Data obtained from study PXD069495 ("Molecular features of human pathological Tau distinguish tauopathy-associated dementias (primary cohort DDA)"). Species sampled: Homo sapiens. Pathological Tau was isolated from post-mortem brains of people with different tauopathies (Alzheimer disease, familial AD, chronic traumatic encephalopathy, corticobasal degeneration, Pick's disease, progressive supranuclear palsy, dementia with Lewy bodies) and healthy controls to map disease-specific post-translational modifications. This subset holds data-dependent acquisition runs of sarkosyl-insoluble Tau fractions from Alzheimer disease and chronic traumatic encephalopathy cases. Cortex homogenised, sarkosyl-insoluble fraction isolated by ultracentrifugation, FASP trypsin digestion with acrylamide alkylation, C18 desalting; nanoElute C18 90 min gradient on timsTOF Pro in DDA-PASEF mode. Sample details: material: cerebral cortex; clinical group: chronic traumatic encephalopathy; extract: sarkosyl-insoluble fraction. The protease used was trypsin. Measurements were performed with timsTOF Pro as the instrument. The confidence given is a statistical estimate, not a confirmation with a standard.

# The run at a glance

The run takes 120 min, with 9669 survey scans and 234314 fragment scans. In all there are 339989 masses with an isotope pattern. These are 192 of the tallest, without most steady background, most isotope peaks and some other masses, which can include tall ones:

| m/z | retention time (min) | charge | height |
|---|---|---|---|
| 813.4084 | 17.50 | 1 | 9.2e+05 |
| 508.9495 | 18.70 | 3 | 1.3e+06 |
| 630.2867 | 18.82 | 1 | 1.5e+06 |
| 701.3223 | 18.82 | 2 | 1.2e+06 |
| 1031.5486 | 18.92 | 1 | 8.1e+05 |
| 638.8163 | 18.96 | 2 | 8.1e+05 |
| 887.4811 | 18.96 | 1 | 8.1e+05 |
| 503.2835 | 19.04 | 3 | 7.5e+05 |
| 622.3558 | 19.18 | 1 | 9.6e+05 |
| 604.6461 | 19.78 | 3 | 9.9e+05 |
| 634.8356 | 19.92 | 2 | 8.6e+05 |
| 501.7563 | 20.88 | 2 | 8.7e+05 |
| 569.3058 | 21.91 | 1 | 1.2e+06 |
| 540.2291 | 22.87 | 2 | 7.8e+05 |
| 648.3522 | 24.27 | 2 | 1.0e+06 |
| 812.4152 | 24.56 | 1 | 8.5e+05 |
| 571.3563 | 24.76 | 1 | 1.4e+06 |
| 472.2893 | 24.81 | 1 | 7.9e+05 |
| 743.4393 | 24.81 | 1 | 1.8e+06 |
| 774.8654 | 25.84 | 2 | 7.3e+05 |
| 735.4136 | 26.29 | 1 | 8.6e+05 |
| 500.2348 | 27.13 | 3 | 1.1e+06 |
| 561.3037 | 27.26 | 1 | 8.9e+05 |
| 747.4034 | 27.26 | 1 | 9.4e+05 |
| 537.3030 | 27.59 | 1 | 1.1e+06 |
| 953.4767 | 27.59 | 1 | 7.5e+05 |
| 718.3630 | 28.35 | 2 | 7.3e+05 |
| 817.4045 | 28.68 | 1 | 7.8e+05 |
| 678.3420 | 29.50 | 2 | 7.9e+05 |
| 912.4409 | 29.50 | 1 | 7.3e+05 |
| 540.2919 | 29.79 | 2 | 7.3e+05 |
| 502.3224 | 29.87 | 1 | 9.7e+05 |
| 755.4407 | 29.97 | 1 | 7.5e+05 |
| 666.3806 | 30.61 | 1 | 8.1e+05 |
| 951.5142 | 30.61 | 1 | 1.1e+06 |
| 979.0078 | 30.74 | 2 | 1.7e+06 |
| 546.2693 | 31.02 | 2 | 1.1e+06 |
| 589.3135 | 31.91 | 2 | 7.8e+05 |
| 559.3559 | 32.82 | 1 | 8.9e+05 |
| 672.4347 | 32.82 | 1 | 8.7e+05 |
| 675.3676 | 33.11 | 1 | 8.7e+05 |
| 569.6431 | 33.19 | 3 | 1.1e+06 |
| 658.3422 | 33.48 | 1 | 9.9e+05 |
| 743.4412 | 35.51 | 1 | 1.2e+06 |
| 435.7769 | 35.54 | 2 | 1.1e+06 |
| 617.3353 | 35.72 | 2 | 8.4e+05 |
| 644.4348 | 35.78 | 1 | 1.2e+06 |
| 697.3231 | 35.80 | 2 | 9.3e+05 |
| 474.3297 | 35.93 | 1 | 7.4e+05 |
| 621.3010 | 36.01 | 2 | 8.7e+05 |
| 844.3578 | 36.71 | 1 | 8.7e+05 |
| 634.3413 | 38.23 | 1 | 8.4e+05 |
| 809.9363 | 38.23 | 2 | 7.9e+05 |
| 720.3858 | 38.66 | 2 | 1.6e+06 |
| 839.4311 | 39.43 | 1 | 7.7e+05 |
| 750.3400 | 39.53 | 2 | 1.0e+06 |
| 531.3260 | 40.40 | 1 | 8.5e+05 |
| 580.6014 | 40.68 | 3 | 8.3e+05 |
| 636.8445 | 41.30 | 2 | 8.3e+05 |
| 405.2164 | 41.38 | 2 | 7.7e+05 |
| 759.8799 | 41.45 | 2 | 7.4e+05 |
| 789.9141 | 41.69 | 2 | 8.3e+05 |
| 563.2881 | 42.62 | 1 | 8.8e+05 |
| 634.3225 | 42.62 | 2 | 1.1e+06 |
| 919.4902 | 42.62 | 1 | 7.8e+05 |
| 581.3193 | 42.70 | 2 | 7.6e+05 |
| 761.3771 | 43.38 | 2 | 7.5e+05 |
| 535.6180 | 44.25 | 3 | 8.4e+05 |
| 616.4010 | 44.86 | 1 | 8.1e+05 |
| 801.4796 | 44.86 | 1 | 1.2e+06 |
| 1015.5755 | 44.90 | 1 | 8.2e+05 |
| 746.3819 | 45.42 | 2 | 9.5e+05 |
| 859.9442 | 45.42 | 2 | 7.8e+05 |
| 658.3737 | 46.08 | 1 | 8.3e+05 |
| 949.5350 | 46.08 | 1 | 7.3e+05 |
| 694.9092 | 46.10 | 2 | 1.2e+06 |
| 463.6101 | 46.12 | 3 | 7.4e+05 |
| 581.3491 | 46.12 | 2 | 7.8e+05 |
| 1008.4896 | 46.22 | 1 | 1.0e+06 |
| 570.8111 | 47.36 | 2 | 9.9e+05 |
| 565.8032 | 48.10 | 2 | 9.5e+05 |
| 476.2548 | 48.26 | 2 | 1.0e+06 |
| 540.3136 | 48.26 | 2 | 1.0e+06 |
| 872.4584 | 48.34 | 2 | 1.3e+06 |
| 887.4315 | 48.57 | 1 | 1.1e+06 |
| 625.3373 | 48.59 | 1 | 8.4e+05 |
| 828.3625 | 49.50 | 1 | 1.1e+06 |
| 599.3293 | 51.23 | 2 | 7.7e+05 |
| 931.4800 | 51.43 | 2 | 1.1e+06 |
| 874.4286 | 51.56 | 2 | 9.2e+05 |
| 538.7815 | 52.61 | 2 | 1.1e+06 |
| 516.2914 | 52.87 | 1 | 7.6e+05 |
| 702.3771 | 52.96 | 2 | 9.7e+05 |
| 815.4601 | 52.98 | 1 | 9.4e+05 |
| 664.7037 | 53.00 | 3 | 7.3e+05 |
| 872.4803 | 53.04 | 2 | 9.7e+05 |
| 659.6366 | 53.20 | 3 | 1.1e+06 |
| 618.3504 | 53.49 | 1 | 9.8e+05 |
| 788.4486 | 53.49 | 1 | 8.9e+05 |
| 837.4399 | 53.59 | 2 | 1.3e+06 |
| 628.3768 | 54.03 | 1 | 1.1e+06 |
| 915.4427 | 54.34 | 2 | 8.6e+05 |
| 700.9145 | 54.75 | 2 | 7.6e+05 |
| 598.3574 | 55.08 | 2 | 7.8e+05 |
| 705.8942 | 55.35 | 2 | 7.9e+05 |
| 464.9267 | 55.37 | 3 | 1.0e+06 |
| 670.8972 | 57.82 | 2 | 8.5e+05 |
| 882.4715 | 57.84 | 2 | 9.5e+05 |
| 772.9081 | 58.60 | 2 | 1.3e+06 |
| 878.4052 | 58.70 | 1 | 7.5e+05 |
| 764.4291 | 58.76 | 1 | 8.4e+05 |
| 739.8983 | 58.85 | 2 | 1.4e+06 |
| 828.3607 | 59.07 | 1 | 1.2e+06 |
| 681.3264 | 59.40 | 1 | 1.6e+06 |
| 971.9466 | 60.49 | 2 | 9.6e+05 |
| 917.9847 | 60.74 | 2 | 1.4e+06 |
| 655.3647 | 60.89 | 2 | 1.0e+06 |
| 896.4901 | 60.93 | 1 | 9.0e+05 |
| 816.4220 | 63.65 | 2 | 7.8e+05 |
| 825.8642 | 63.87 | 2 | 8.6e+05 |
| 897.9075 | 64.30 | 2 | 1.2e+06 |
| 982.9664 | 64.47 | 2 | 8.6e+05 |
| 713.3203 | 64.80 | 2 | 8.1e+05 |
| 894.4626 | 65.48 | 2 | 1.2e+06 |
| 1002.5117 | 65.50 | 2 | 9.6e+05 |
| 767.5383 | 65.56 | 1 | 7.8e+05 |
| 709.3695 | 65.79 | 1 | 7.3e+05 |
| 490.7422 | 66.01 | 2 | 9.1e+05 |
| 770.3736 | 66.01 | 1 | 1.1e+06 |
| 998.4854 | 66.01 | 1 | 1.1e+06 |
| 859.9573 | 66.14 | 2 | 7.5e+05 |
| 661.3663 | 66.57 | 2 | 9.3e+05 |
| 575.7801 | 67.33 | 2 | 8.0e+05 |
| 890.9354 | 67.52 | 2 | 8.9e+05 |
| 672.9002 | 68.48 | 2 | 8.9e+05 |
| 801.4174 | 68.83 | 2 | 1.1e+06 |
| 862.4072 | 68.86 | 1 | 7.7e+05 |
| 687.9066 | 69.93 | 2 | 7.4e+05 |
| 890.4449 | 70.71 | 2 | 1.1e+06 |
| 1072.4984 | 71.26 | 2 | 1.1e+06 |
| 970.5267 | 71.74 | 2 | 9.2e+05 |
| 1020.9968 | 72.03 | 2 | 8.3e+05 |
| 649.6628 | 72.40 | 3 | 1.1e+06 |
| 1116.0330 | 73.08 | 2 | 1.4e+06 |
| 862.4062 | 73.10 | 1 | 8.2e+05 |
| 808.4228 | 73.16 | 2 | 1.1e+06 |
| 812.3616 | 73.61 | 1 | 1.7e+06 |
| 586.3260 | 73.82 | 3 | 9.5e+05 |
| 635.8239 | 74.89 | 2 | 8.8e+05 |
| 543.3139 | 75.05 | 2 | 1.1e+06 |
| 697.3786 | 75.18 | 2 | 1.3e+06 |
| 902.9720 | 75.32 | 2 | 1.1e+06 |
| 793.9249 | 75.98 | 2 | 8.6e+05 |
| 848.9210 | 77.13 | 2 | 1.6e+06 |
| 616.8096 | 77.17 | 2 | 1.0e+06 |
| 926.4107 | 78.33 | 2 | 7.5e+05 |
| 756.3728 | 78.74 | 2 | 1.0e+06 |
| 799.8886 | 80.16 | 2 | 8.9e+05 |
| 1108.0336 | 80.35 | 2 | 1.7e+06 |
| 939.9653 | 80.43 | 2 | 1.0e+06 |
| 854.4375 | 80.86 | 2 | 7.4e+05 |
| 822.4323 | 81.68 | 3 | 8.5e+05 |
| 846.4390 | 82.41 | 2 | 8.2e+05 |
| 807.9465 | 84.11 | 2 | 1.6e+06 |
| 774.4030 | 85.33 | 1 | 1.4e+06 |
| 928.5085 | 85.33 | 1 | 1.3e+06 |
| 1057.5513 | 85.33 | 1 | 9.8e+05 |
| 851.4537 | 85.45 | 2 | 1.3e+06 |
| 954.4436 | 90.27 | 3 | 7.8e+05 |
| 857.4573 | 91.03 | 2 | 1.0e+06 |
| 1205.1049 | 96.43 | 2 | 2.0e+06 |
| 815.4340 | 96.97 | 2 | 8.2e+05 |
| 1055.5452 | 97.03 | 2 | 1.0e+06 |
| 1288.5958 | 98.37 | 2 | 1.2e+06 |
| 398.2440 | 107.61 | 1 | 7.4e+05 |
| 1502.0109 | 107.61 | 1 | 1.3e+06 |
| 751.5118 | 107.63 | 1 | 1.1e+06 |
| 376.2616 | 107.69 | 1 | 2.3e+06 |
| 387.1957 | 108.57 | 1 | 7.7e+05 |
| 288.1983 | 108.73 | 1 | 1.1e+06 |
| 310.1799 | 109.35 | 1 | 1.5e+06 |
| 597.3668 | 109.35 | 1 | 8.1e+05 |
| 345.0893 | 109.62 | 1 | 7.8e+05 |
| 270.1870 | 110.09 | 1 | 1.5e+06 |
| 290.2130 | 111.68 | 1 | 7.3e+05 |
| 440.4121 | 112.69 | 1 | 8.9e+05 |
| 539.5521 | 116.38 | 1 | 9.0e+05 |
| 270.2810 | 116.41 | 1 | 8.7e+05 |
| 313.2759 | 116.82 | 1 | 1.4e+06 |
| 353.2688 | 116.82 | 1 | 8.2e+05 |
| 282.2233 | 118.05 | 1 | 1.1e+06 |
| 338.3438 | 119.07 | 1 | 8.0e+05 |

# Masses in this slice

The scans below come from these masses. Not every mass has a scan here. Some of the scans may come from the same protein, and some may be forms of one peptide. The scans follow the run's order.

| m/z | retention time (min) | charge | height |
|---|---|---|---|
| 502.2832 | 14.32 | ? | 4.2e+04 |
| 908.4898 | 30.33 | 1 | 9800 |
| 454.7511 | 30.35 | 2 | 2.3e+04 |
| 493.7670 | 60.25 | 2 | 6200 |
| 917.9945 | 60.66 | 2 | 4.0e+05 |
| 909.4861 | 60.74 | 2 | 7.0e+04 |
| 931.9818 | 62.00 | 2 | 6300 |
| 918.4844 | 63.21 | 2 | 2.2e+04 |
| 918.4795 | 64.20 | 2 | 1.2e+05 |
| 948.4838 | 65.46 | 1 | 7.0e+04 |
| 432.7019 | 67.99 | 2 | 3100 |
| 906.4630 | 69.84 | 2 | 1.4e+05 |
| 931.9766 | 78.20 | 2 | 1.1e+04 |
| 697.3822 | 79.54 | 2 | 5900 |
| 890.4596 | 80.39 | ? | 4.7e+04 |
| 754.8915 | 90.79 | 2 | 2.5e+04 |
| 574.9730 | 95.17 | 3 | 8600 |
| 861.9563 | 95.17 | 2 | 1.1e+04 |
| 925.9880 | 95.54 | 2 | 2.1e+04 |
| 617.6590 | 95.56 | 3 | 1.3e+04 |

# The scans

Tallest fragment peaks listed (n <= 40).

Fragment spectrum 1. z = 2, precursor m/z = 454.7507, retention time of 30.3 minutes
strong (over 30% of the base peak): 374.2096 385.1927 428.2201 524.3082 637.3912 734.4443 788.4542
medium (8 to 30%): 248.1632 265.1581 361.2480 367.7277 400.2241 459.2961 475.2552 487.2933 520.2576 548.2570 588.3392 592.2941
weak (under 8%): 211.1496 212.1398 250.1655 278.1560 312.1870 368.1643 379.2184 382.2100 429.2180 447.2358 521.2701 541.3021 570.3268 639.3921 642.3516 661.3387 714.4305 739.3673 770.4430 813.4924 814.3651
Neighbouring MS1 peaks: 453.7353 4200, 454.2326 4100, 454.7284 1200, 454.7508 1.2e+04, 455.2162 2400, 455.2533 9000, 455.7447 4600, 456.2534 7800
Fragment ions:
248.16 y2 +TK
361.25 y3 +I
524.31 y4 +Y
637.39 y5 +L
734.44 y6 +P
367.73 y6^2
385.19 b3 +C(pam)PL
548.26 b4 +Y
661.34 b5 +I
520.26 a4
374.21 int PLY
487.29 int PLYI
588.34 int PLYIT
Potential peptides:
1) C(pam)PLYITK (confidence 0.98)

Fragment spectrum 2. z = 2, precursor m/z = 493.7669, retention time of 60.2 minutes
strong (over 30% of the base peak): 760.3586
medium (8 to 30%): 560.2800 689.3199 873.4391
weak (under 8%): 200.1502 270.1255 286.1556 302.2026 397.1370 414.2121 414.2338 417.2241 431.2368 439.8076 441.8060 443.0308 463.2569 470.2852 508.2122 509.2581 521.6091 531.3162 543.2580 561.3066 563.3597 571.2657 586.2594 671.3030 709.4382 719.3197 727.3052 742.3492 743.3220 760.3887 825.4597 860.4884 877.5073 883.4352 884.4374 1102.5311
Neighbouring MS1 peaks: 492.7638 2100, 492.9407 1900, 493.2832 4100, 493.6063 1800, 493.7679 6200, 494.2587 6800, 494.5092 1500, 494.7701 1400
Fragment ions:
431.24 y3 +QQR
560.28 y4 +E
689.32 y5 +E
760.36 y6 +A
873.44 y7 +I
286.16 y2-17
414.21 y3-17
543.26 y4-17
671.30 y5-18
742.35 y6-18
743.32 y6-17
Potential peptides:
1) IIAEEQQR (confidence 0.99)

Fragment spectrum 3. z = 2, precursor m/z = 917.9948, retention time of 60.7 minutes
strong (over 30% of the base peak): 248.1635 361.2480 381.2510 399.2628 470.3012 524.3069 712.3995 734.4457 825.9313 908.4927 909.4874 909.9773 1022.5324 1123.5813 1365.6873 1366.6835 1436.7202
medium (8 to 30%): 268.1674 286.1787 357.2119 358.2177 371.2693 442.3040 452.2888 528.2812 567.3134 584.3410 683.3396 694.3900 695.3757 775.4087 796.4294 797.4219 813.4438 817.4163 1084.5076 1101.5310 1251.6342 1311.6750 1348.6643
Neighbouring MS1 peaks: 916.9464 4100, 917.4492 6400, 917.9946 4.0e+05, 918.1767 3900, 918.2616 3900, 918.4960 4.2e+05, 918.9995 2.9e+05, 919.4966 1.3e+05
Relative to scan 1, the neutral mass is about 926.49 Da heavier. Shared peaks include that scan's y2, y3, y4 and y6. Moved by the same mass: scan 1's b3 to 1311.68 (b12 here).
Fragment ions:
248.16 y2 +TK
361.25 y3 +I
524.31 y4 +Y
734.45 y6 +PL
908.49 y7 +C(pam)
1022.53 y8 +N
1123.58 y9 +T
1251.63 y10 +Q
1365.69 y11 +N
683.34 y11^2
1436.72 y12 +A
775.41 y13^2 +I
825.93 y14^2 +T
286.18 b3 +AIT
399.26 b4 +I
470.30 b5 +A
584.34 b6 +N
712.40 b7 +Q
813.44 b8 +T
1101.53 b10 +NC(pam)
1311.68 b12 +PL
1348.66 y11-17
817.42 y14-17^2
268.17 b3-18
381.25 b4-18
452.29 b5-18
567.31 b6-17
694.39 b7-18
695.38 b7-17
796.43 b8-17
1084.51 b10-17
442.30 a5
909.49 p-17^2
1366.68 y11 13C
Potential peptides:
1) AITIANQTNC(pam)PLYITK (confidence 0.99)

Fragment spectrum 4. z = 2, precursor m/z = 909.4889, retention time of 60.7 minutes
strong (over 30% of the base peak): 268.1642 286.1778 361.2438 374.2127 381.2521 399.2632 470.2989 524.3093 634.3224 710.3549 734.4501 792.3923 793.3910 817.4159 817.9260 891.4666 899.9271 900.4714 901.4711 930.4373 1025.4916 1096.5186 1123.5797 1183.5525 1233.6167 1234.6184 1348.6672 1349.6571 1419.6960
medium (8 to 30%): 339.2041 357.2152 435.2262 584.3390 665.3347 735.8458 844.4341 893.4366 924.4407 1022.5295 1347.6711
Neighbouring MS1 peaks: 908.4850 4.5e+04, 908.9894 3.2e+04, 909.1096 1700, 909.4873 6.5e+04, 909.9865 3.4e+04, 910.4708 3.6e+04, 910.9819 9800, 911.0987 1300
Against scan 3, the neutral mass is about 17.01 Da lighter. Shared peaks include that scan's b4, b5, b6, y3, y4, y6, y8 and y9. Moved by the same mass, divided by the ion's charge: that scan's y10 to 1234.62, y11 to 1348.67, y12 to 1419.70, y14^2 to 817.42.
Fragment ions:
361.24 y3 +ITK
524.31 y4 +Y
734.45 y6 +PL
1022.53 y8 +NC(pam)
1123.58 y9 +T
1234.62 y10 +Q(-nh3)
1348.67 y11 +N
1419.70 y12 +A
710.35 y12^2
817.42 y14^2 +TI
286.18 b3 +AIT
399.26 b4 +I
470.30 b5 +A
584.34 b6 +N
891.47 y7-17
268.16 b3-18
381.25 b4-18
893.44 b9-17
900.47 p-18^2
Potential peptides:
1) AITIANQ(-nh3)TNC(pam)PLYITK (confidence 0.65)
2) AITIAN(-nh3)QTNC(pam)PLYITK (confidence 0.05)
These differ only in where the modification sits.

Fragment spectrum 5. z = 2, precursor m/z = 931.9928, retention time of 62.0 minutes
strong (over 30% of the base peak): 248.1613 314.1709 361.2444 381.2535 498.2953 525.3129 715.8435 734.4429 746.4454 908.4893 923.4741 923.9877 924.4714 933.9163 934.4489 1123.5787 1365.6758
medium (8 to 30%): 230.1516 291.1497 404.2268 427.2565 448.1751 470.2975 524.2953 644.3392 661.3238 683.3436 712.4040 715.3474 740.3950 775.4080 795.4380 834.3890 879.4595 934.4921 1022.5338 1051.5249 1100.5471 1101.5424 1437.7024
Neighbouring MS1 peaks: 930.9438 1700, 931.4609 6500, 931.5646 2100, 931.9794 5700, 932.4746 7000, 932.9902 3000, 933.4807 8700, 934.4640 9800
Relative to scan 3, the neutral mass is about 28.00 Da heavier. Recurring here: that scan's y3, y6, y7, y8, y9, y11, y11^2 and y13^2. Moved by the same mass: scan 3's b3 to 314.17, b4 to 427.26, b5 to 498.30, b7 to 740.40.
Fragment ions:
248.16 y2 +TK
361.24 y3 +I
734.44 y6 +PLY
908.49 y7 +C(pam)
1022.53 y8 +N
1123.58 y9 +T
1365.68 y11 +NQ
683.34 y11^2
775.41 y13^2 +IA
314.17 b3 +(fo)-AIT
427.26 b4 +I
498.30 b5 +A
740.40 b7 +NQ
230.15 y2-18
470.30 a5
923.47 p-17^2
Potential peptides:
1) (fo)-AITIANQTNC(pam)PLYITK (confidence 0.85)

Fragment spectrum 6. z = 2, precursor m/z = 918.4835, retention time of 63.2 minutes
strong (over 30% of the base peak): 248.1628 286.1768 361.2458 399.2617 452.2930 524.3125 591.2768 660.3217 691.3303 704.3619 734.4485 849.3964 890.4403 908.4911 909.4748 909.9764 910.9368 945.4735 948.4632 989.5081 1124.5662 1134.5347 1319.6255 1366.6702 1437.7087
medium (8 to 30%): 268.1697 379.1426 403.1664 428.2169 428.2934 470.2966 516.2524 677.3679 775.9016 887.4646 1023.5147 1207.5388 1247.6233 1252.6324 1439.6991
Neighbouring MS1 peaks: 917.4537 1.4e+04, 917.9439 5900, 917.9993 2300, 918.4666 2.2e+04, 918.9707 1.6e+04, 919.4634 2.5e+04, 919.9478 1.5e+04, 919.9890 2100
Against scan 3, this peptide measures about 0.98 Da heavier. Shared peaks include that scan's b3, b4, b5, y2, y3, y4, y6 and y7. Shifted by that mass: scan 3's y8 to 1023.51, y9 to 1124.57, y10 to 1252.63, y11 to 1366.67, y12 to 1437.71.
Fragment ions:
248.16 y2 +TK
361.25 y3 +I
524.31 y4 +Y
734.45 y6 +PL
908.49 y7 +C(pam)
1023.51 y8 +N(deam)
1124.57 y9 +T
1252.63 y10 +Q
1366.67 y11 +N
1437.71 y12 +A
775.90 y13^2 +I
286.18 b3 +AIT
399.26 b4 +I
470.30 b5 +A
268.17 b3-18
452.29 b5-18
909.47 p-18^2
909.98 p-17^2
Potential peptides:
1) AITIANQTN(deam)C(pam)PLYITK (confidence 0.99)

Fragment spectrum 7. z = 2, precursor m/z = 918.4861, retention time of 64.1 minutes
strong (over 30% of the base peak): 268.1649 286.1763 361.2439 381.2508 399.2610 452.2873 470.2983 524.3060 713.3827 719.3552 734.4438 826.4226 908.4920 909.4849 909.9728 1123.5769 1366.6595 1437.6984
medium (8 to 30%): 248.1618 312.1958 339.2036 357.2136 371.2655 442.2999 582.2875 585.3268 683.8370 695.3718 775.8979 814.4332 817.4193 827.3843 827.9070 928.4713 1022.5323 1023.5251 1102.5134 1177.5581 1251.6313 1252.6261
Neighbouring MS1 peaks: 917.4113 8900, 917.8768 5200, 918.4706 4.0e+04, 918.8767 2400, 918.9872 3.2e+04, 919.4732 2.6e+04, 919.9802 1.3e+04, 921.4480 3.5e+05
The same precursor as scan 6. A modification may sit on another residue here, which would move the fragments between the two sites. The peaks in common include scan 6's y2, y3, y4, y6, y7, y11, y12 and y13^2.
Fragment ions:
248.16 y2 +TK
361.24 y3 +I
524.31 y4 +Y
734.44 y6 +PL
908.49 y7 +C(pam)
1022.53 y8 +N
1123.58 y9 +T
1251.63 y10 +Q
1366.66 y11 +N(deam)
683.84 y11^2
1437.70 y12 +A
719.36 y12^2
775.90 y13^2 +I
826.42 y14^2 +T
286.18 b3 +AIT
399.26 b4 +I
470.30 b5 +A
585.33 b6 +N(deam)
713.38 b7 +Q
814.43 b8 +T
928.47 b9 +N
1102.51 b10 +C(pam)
817.42 y14-18^2
268.16 b3-18
381.25 b4-18
452.29 b5-18
695.37 b7-18
371.27 a4
442.30 a5
909.48 p-18^2
909.97 p-17^2
1252.63 y10 13C
Potential peptides:
1) AITIAN(deam)QTNC(pam)PLYITK (confidence 0.90)
2) AITIANQ(deam)TNC(pam)PLYITK (confidence 0.10)
These differ only in where the modification sits.

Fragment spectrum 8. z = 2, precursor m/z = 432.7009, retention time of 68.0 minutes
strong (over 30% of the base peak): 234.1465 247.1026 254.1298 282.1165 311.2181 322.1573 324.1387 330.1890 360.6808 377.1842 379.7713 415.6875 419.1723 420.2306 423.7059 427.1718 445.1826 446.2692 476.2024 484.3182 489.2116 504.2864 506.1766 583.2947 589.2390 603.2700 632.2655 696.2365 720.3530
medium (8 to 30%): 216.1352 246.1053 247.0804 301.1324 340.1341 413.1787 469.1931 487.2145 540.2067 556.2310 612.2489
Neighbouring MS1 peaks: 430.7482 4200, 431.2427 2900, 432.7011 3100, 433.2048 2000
Fragment ions:
234.15 y2 +SK
420.23 y3 +W
583.29 y4 +Y
720.35 y5 +H
360.68 y5^2
282.12 b3 +GSH
445.18 b4 +Y
216.14 y2-18
427.17 b4-18
254.13 a3
423.71 p-18^2
487.21 int HYW
Potential peptides:
1) GSHYWSK (confidence 0.90)

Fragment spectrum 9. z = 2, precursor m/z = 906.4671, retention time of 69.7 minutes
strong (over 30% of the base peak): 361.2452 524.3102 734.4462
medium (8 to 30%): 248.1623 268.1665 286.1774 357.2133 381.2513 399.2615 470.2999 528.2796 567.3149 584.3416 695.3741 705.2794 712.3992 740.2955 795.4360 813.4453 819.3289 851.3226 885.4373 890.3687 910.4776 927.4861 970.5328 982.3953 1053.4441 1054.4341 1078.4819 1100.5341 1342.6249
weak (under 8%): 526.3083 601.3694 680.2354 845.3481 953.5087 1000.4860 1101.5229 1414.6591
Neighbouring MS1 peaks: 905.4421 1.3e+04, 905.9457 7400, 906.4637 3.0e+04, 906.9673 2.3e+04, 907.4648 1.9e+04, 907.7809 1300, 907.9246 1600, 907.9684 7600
Relative to scan 3, the neutral mass is about 23.06 Da lighter. Recurring here: scan 3's b5, b6, b7, b8, y2, y3, y4 and y6. Moved by the same mass: scan 3's b10 to 1078.48, y7 to 885.44, y9 to 1100.53, y11 to 1342.62.
Fragment ions:
248.16 y2 +TK
361.25 y3 +I
524.31 y4 +Y
734.45 y6 +PL
885.44 y7 +C(triox)
1100.53 y9 +TN
1342.62 y11 +NQ
286.18 b3 +AIT
399.26 b4 +I
470.30 b5 +A
584.34 b6 +N
712.40 b7 +Q
813.45 b8 +T
927.49 b9 +N
1078.48 b10 +C(triox)
268.17 b3-18
381.25 b4-18
567.31 b6-17
695.37 b7-17
795.44 b8-18
910.48 b9-17
Potential peptides:
1) AITIANQTNC(triox)PLYITK (confidence 0.90)

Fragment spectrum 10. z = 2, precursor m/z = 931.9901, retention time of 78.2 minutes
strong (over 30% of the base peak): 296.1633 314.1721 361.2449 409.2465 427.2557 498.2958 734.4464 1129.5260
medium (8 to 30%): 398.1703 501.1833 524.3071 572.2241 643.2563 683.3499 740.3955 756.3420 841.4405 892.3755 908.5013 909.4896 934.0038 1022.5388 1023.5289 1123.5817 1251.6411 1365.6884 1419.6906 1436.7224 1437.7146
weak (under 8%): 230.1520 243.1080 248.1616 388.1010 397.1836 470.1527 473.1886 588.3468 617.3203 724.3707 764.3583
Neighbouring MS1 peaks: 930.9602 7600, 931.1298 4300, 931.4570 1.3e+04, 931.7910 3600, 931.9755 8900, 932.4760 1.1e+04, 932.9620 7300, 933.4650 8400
The same precursor as scan 5, but 16 min later. Recurring here: scan 5's y2, y3, y6, y7, y8, y9, y11 and y11^2.
Fragment ions:
248.16 y2 +TK
361.24 y3 +I
524.31 y4 +Y
734.45 y6 +PL
908.50 y7 +C(pam)
1022.54 y8 +N
1123.58 y9 +T
1251.64 y10 +Q
1365.69 y11 +N
683.35 y11^2
1436.72 y12 +A
314.17 b3 +(fo)-AIT
427.26 b4 +I
498.30 b5 +A
740.40 b7 +NQ
841.44 b8 +T
1129.53 b10 +NC(pam)
230.15 y2-18
617.32 y10-18^2
1419.69 y12-17
296.16 b3-18
409.25 b4-18
243.11 int NQ
1437.71 y12 13C
Potential peptides:
1) (fo)-AITIANQTNC(pam)PLYITK (confidence 0.90)

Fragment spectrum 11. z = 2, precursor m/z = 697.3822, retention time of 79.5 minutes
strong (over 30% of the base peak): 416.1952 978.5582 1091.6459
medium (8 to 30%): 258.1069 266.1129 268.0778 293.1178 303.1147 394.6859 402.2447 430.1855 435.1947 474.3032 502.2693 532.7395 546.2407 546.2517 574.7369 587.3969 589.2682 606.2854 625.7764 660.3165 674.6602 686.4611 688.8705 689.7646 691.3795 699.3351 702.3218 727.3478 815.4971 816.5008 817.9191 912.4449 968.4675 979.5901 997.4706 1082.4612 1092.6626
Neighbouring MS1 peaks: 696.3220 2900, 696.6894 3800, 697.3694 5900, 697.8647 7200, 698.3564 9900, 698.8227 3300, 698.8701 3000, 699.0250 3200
Fragment ions:
474.30 y4
587.40 y5 +L
686.46 y6 +V
815.50 y7 +E
978.56 y8 +Y
1091.65 y9 +I
303.11 b2 +C(pam)Q
416.20 b3 +I
688.87 p-17^2
816.50 y7 13C
Potential peptides:
1) C(pam)QIYEVLSVIR (confidence 0.99)

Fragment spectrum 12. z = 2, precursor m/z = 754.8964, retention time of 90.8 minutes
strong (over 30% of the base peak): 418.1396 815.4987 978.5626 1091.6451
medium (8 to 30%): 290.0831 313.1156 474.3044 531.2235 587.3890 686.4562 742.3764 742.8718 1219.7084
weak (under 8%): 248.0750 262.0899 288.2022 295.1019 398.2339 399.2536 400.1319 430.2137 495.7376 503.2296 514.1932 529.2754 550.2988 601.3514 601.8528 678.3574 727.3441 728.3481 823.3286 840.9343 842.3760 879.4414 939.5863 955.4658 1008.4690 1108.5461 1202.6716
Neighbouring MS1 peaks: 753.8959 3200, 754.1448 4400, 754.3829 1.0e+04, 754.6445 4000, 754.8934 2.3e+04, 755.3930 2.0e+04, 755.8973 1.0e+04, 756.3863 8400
Relative to scan 11, this peptide measures about 115.03 Da heavier. Shared peaks include that scan's y4, y5, y6, y7, y8 and y9. Moved by the same mass: that scan's b2 to 418.14 (b3 here), b3 to 531.22 (b4 here).
Fragment ions:
288.20 y2 +IR
474.30 y4 +SV
587.39 y5 +L
686.46 y6 +V
815.50 y7 +E
978.56 y8 +Y
1091.65 y9 +I
1219.71 y10 +Q
290.08 b2 +DC(pam)
418.14 b3 +Q
531.22 b4 +I
823.33 b6 +YE
1202.67 y10-17
601.35 y10-18^2
400.13 b3-18
514.19 b4-17
503.23 a4
Potential peptides:
1) DC(pam)QIYEVLSVIR (confidence 0.99)

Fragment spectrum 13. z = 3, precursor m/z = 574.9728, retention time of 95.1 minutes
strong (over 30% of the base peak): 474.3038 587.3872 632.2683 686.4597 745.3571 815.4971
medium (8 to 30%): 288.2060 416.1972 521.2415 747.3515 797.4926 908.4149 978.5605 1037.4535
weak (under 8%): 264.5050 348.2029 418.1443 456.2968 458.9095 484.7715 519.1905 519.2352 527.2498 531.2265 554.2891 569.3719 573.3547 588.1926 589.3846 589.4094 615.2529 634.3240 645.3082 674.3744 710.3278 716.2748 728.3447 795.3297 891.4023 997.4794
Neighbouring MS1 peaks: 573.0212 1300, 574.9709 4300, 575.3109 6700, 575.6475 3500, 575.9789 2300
Compared with scan 12, this peptide measures about 214.12 Da heavier. Recurring here: that scan's y2, y4, y5, y6, y7 and y8. Moved by the same mass: scan 12's b3 to 632.27 (b5 here), b4 to 745.36 (b6 here), b6 to 1037.45 (b8 here).
Fragment ions:
288.21 y2 +IR
474.30 y4 +SV
587.39 y5 +L
686.46 y6 +V
815.50 y7 +E
978.56 y8 +Y
632.27 b5
745.36 b6 +I
908.41 b7 +Y
1037.45 b8 +E
456.30 y4-18
569.37 y5-18
797.49 y7-18
615.25 b5-17
891.40 b7-17
416.20 int C(pam)QI
531.23 int DC(pam)QI
Potential peptides:
1) LTDC(pam)QIYEVLSVIR (confidence 0.99)

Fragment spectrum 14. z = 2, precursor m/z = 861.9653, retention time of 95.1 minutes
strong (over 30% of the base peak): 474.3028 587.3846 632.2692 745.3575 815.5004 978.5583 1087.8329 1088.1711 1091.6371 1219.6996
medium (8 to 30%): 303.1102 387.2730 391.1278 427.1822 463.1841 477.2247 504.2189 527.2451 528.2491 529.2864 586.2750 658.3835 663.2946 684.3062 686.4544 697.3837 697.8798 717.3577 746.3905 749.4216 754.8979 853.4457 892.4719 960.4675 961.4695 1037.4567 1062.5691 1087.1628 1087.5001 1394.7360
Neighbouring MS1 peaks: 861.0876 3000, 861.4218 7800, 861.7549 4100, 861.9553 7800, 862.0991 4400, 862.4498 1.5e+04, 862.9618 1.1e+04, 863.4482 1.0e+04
Same neutral mass as scan 13, in a different charge state and at about the same time. The peaks in common include that scan's b5, b6, b8, y4, y5, y6, y7 and y8.
Fragment ions:
387.27 y3 +VIR
474.30 y4 +S
587.38 y5 +L
686.45 y6 +V
815.50 y7 +E
978.56 y8 +Y
1091.64 y9 +I
1219.70 y10 +Q
697.38 y11^2 +C(pam)
754.90 y12^2 +D
504.22 b4
632.27 b5 +Q
745.36 b6 +I
1037.46 b8 +YE
746.39 y12-17^2
717.36 a6
853.45 p-17^2
303.11 int C(pam)Q
391.13 int TDC(pam)
697.88 y11^2 13C
Potential peptides:
1) LTDC(pam)QIYEVLSVIR (confidence 0.99)

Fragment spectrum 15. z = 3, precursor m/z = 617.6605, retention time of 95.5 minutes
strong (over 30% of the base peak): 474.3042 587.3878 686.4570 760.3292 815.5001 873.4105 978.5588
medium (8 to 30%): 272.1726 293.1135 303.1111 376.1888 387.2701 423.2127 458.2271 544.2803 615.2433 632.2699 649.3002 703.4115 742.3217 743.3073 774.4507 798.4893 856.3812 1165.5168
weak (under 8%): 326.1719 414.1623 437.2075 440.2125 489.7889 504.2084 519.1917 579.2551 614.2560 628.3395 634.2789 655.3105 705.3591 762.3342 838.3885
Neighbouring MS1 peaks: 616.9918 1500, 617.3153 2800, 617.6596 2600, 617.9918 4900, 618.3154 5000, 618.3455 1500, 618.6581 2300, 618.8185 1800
Against scan 14, the neutral mass is about 128.04 Da heavier. Shared peaks include scan 14's y3, y4, y5, y6, y7 and y8. Shifted by that mass: that scan's b4 to 632.27 (b5 here), b5 to 760.33 (b6 here), b6 to 873.41 (b7 here), b8 to 1165.52 (b9 here).
Fragment ions:
387.27 y3 +VIR
474.30 y4 +S
587.39 y5 +L
686.46 y6 +V
815.50 y7 +E
978.56 y8 +Y
489.79 y8^2
458.23 b4
632.27 b5 +C(pam)
760.33 b6 +Q
873.41 b7 +I
1165.52 b9 +YE
326.17 b3-17
440.21 b4-18
614.26 b5-18
615.24 b5-17
742.32 b6-18
743.31 b6-17
856.38 b7-17
293.11 int YE
303.11 int C(pam)Q
504.21 int LTDC(pam)
Potential peptides:
1) QLTDC(pam)QIYEVLSVIR (confidence 0.99)

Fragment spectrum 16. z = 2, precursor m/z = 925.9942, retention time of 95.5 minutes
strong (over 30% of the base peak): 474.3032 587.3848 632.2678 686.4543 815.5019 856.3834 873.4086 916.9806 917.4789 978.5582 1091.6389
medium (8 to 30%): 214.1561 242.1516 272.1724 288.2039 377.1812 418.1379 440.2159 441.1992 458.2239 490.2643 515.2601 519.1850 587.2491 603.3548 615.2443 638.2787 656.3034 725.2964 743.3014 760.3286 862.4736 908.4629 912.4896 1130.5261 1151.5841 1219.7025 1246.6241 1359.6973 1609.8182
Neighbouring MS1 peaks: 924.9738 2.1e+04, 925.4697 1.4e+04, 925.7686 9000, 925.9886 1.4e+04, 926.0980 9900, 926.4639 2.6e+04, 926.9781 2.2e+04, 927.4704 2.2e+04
The same neutral mass as scan 15, in a different charge state and at about the same time. Shared peaks include scan 15's b5, b6, b7, y4, y5, y6, y7 and y8.
Fragment ions:
288.20 y2 +IR
474.30 y4 +SV
587.38 y5 +L
686.45 y6 +V
815.50 y7 +E
978.56 y8 +Y
1091.64 y9 +I
1219.70 y10 +Q
1609.82 y13 +TDC(pam)
242.15 b2 +QL
458.22 b4 +TD
632.27 b5 +C(pam)
760.33 b6 +Q
873.41 b7 +I
440.22 b4-18
441.20 b4-17
615.24 b5-17
743.30 b6-17
856.38 b7-17
214.16 a2
916.98 p-18^2
917.48 p-17^2
418.14 int DC(pam)Q
519.19 int TDC(pam)Q
Potential peptides:
1) QLTDC(pam)QIYEVLSVIR (confidence 0.99)

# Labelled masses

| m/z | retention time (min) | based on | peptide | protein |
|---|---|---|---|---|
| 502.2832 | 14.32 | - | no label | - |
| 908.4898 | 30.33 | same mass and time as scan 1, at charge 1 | C(pam)PLYITK | DPYSL2 |
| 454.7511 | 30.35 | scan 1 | C(pam)PLYITK | DPYSL2 |
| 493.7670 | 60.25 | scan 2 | IIAEEQQR | DPYSL2 |
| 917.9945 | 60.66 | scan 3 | AITIANQTNC(pam)PLYITK | DPYSL2 |
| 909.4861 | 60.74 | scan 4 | AITIANQ(-nh3)TNC(pam)PLYITK (uncertain) | DPYSL2, if the peptide is right |
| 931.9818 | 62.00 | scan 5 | (fo)-AITIANQTNC(pam)PLYITK | DPYSL2 |
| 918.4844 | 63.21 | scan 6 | AITIANQTN(deam)C(pam)PLYITK | DPYSL2 |
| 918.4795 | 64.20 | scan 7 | AITIAN(deam)QTNC(pam)PLYITK (site uncertain) | DPYSL2 |
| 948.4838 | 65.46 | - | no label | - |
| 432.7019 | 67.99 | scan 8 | GSHYWSK | DPYSL2 (or a close relative) |
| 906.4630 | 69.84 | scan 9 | AITIANQTNC(triox)PLYITK | DPYSL2 |
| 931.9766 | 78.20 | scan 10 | (fo)-AITIANQTNC(pam)PLYITK | DPYSL2 |
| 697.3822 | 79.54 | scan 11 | C(pam)QIYEVLSVIR | DPYSL2 |
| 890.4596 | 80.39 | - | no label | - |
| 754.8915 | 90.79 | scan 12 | DC(pam)QIYEVLSVIR | DPYSL2 |
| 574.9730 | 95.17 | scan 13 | LTDC(pam)QIYEVLSVIR | DPYSL2 |
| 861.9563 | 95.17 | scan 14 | LTDC(pam)QIYEVLSVIR | DPYSL2 |
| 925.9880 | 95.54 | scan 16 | QLTDC(pam)QIYEVLSVIR | DPYSL2 |
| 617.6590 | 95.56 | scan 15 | QLTDC(pam)QIYEVLSVIR | DPYSL2 |

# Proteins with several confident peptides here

- Scans 1, 2, 3, 5, 6, 7, 8, 9, 10, 11, 12, 13, 14, 15 and 16: 8 peptides of Dihydropyrimidinase-related protein 2 (DPYSL2, Q16555). These scans cover residues 175-189, 204-211, 239-254 and 287-293 of its 572 residues. 1 of the peptides could also come from a close relative. Scan 4 may belong here too.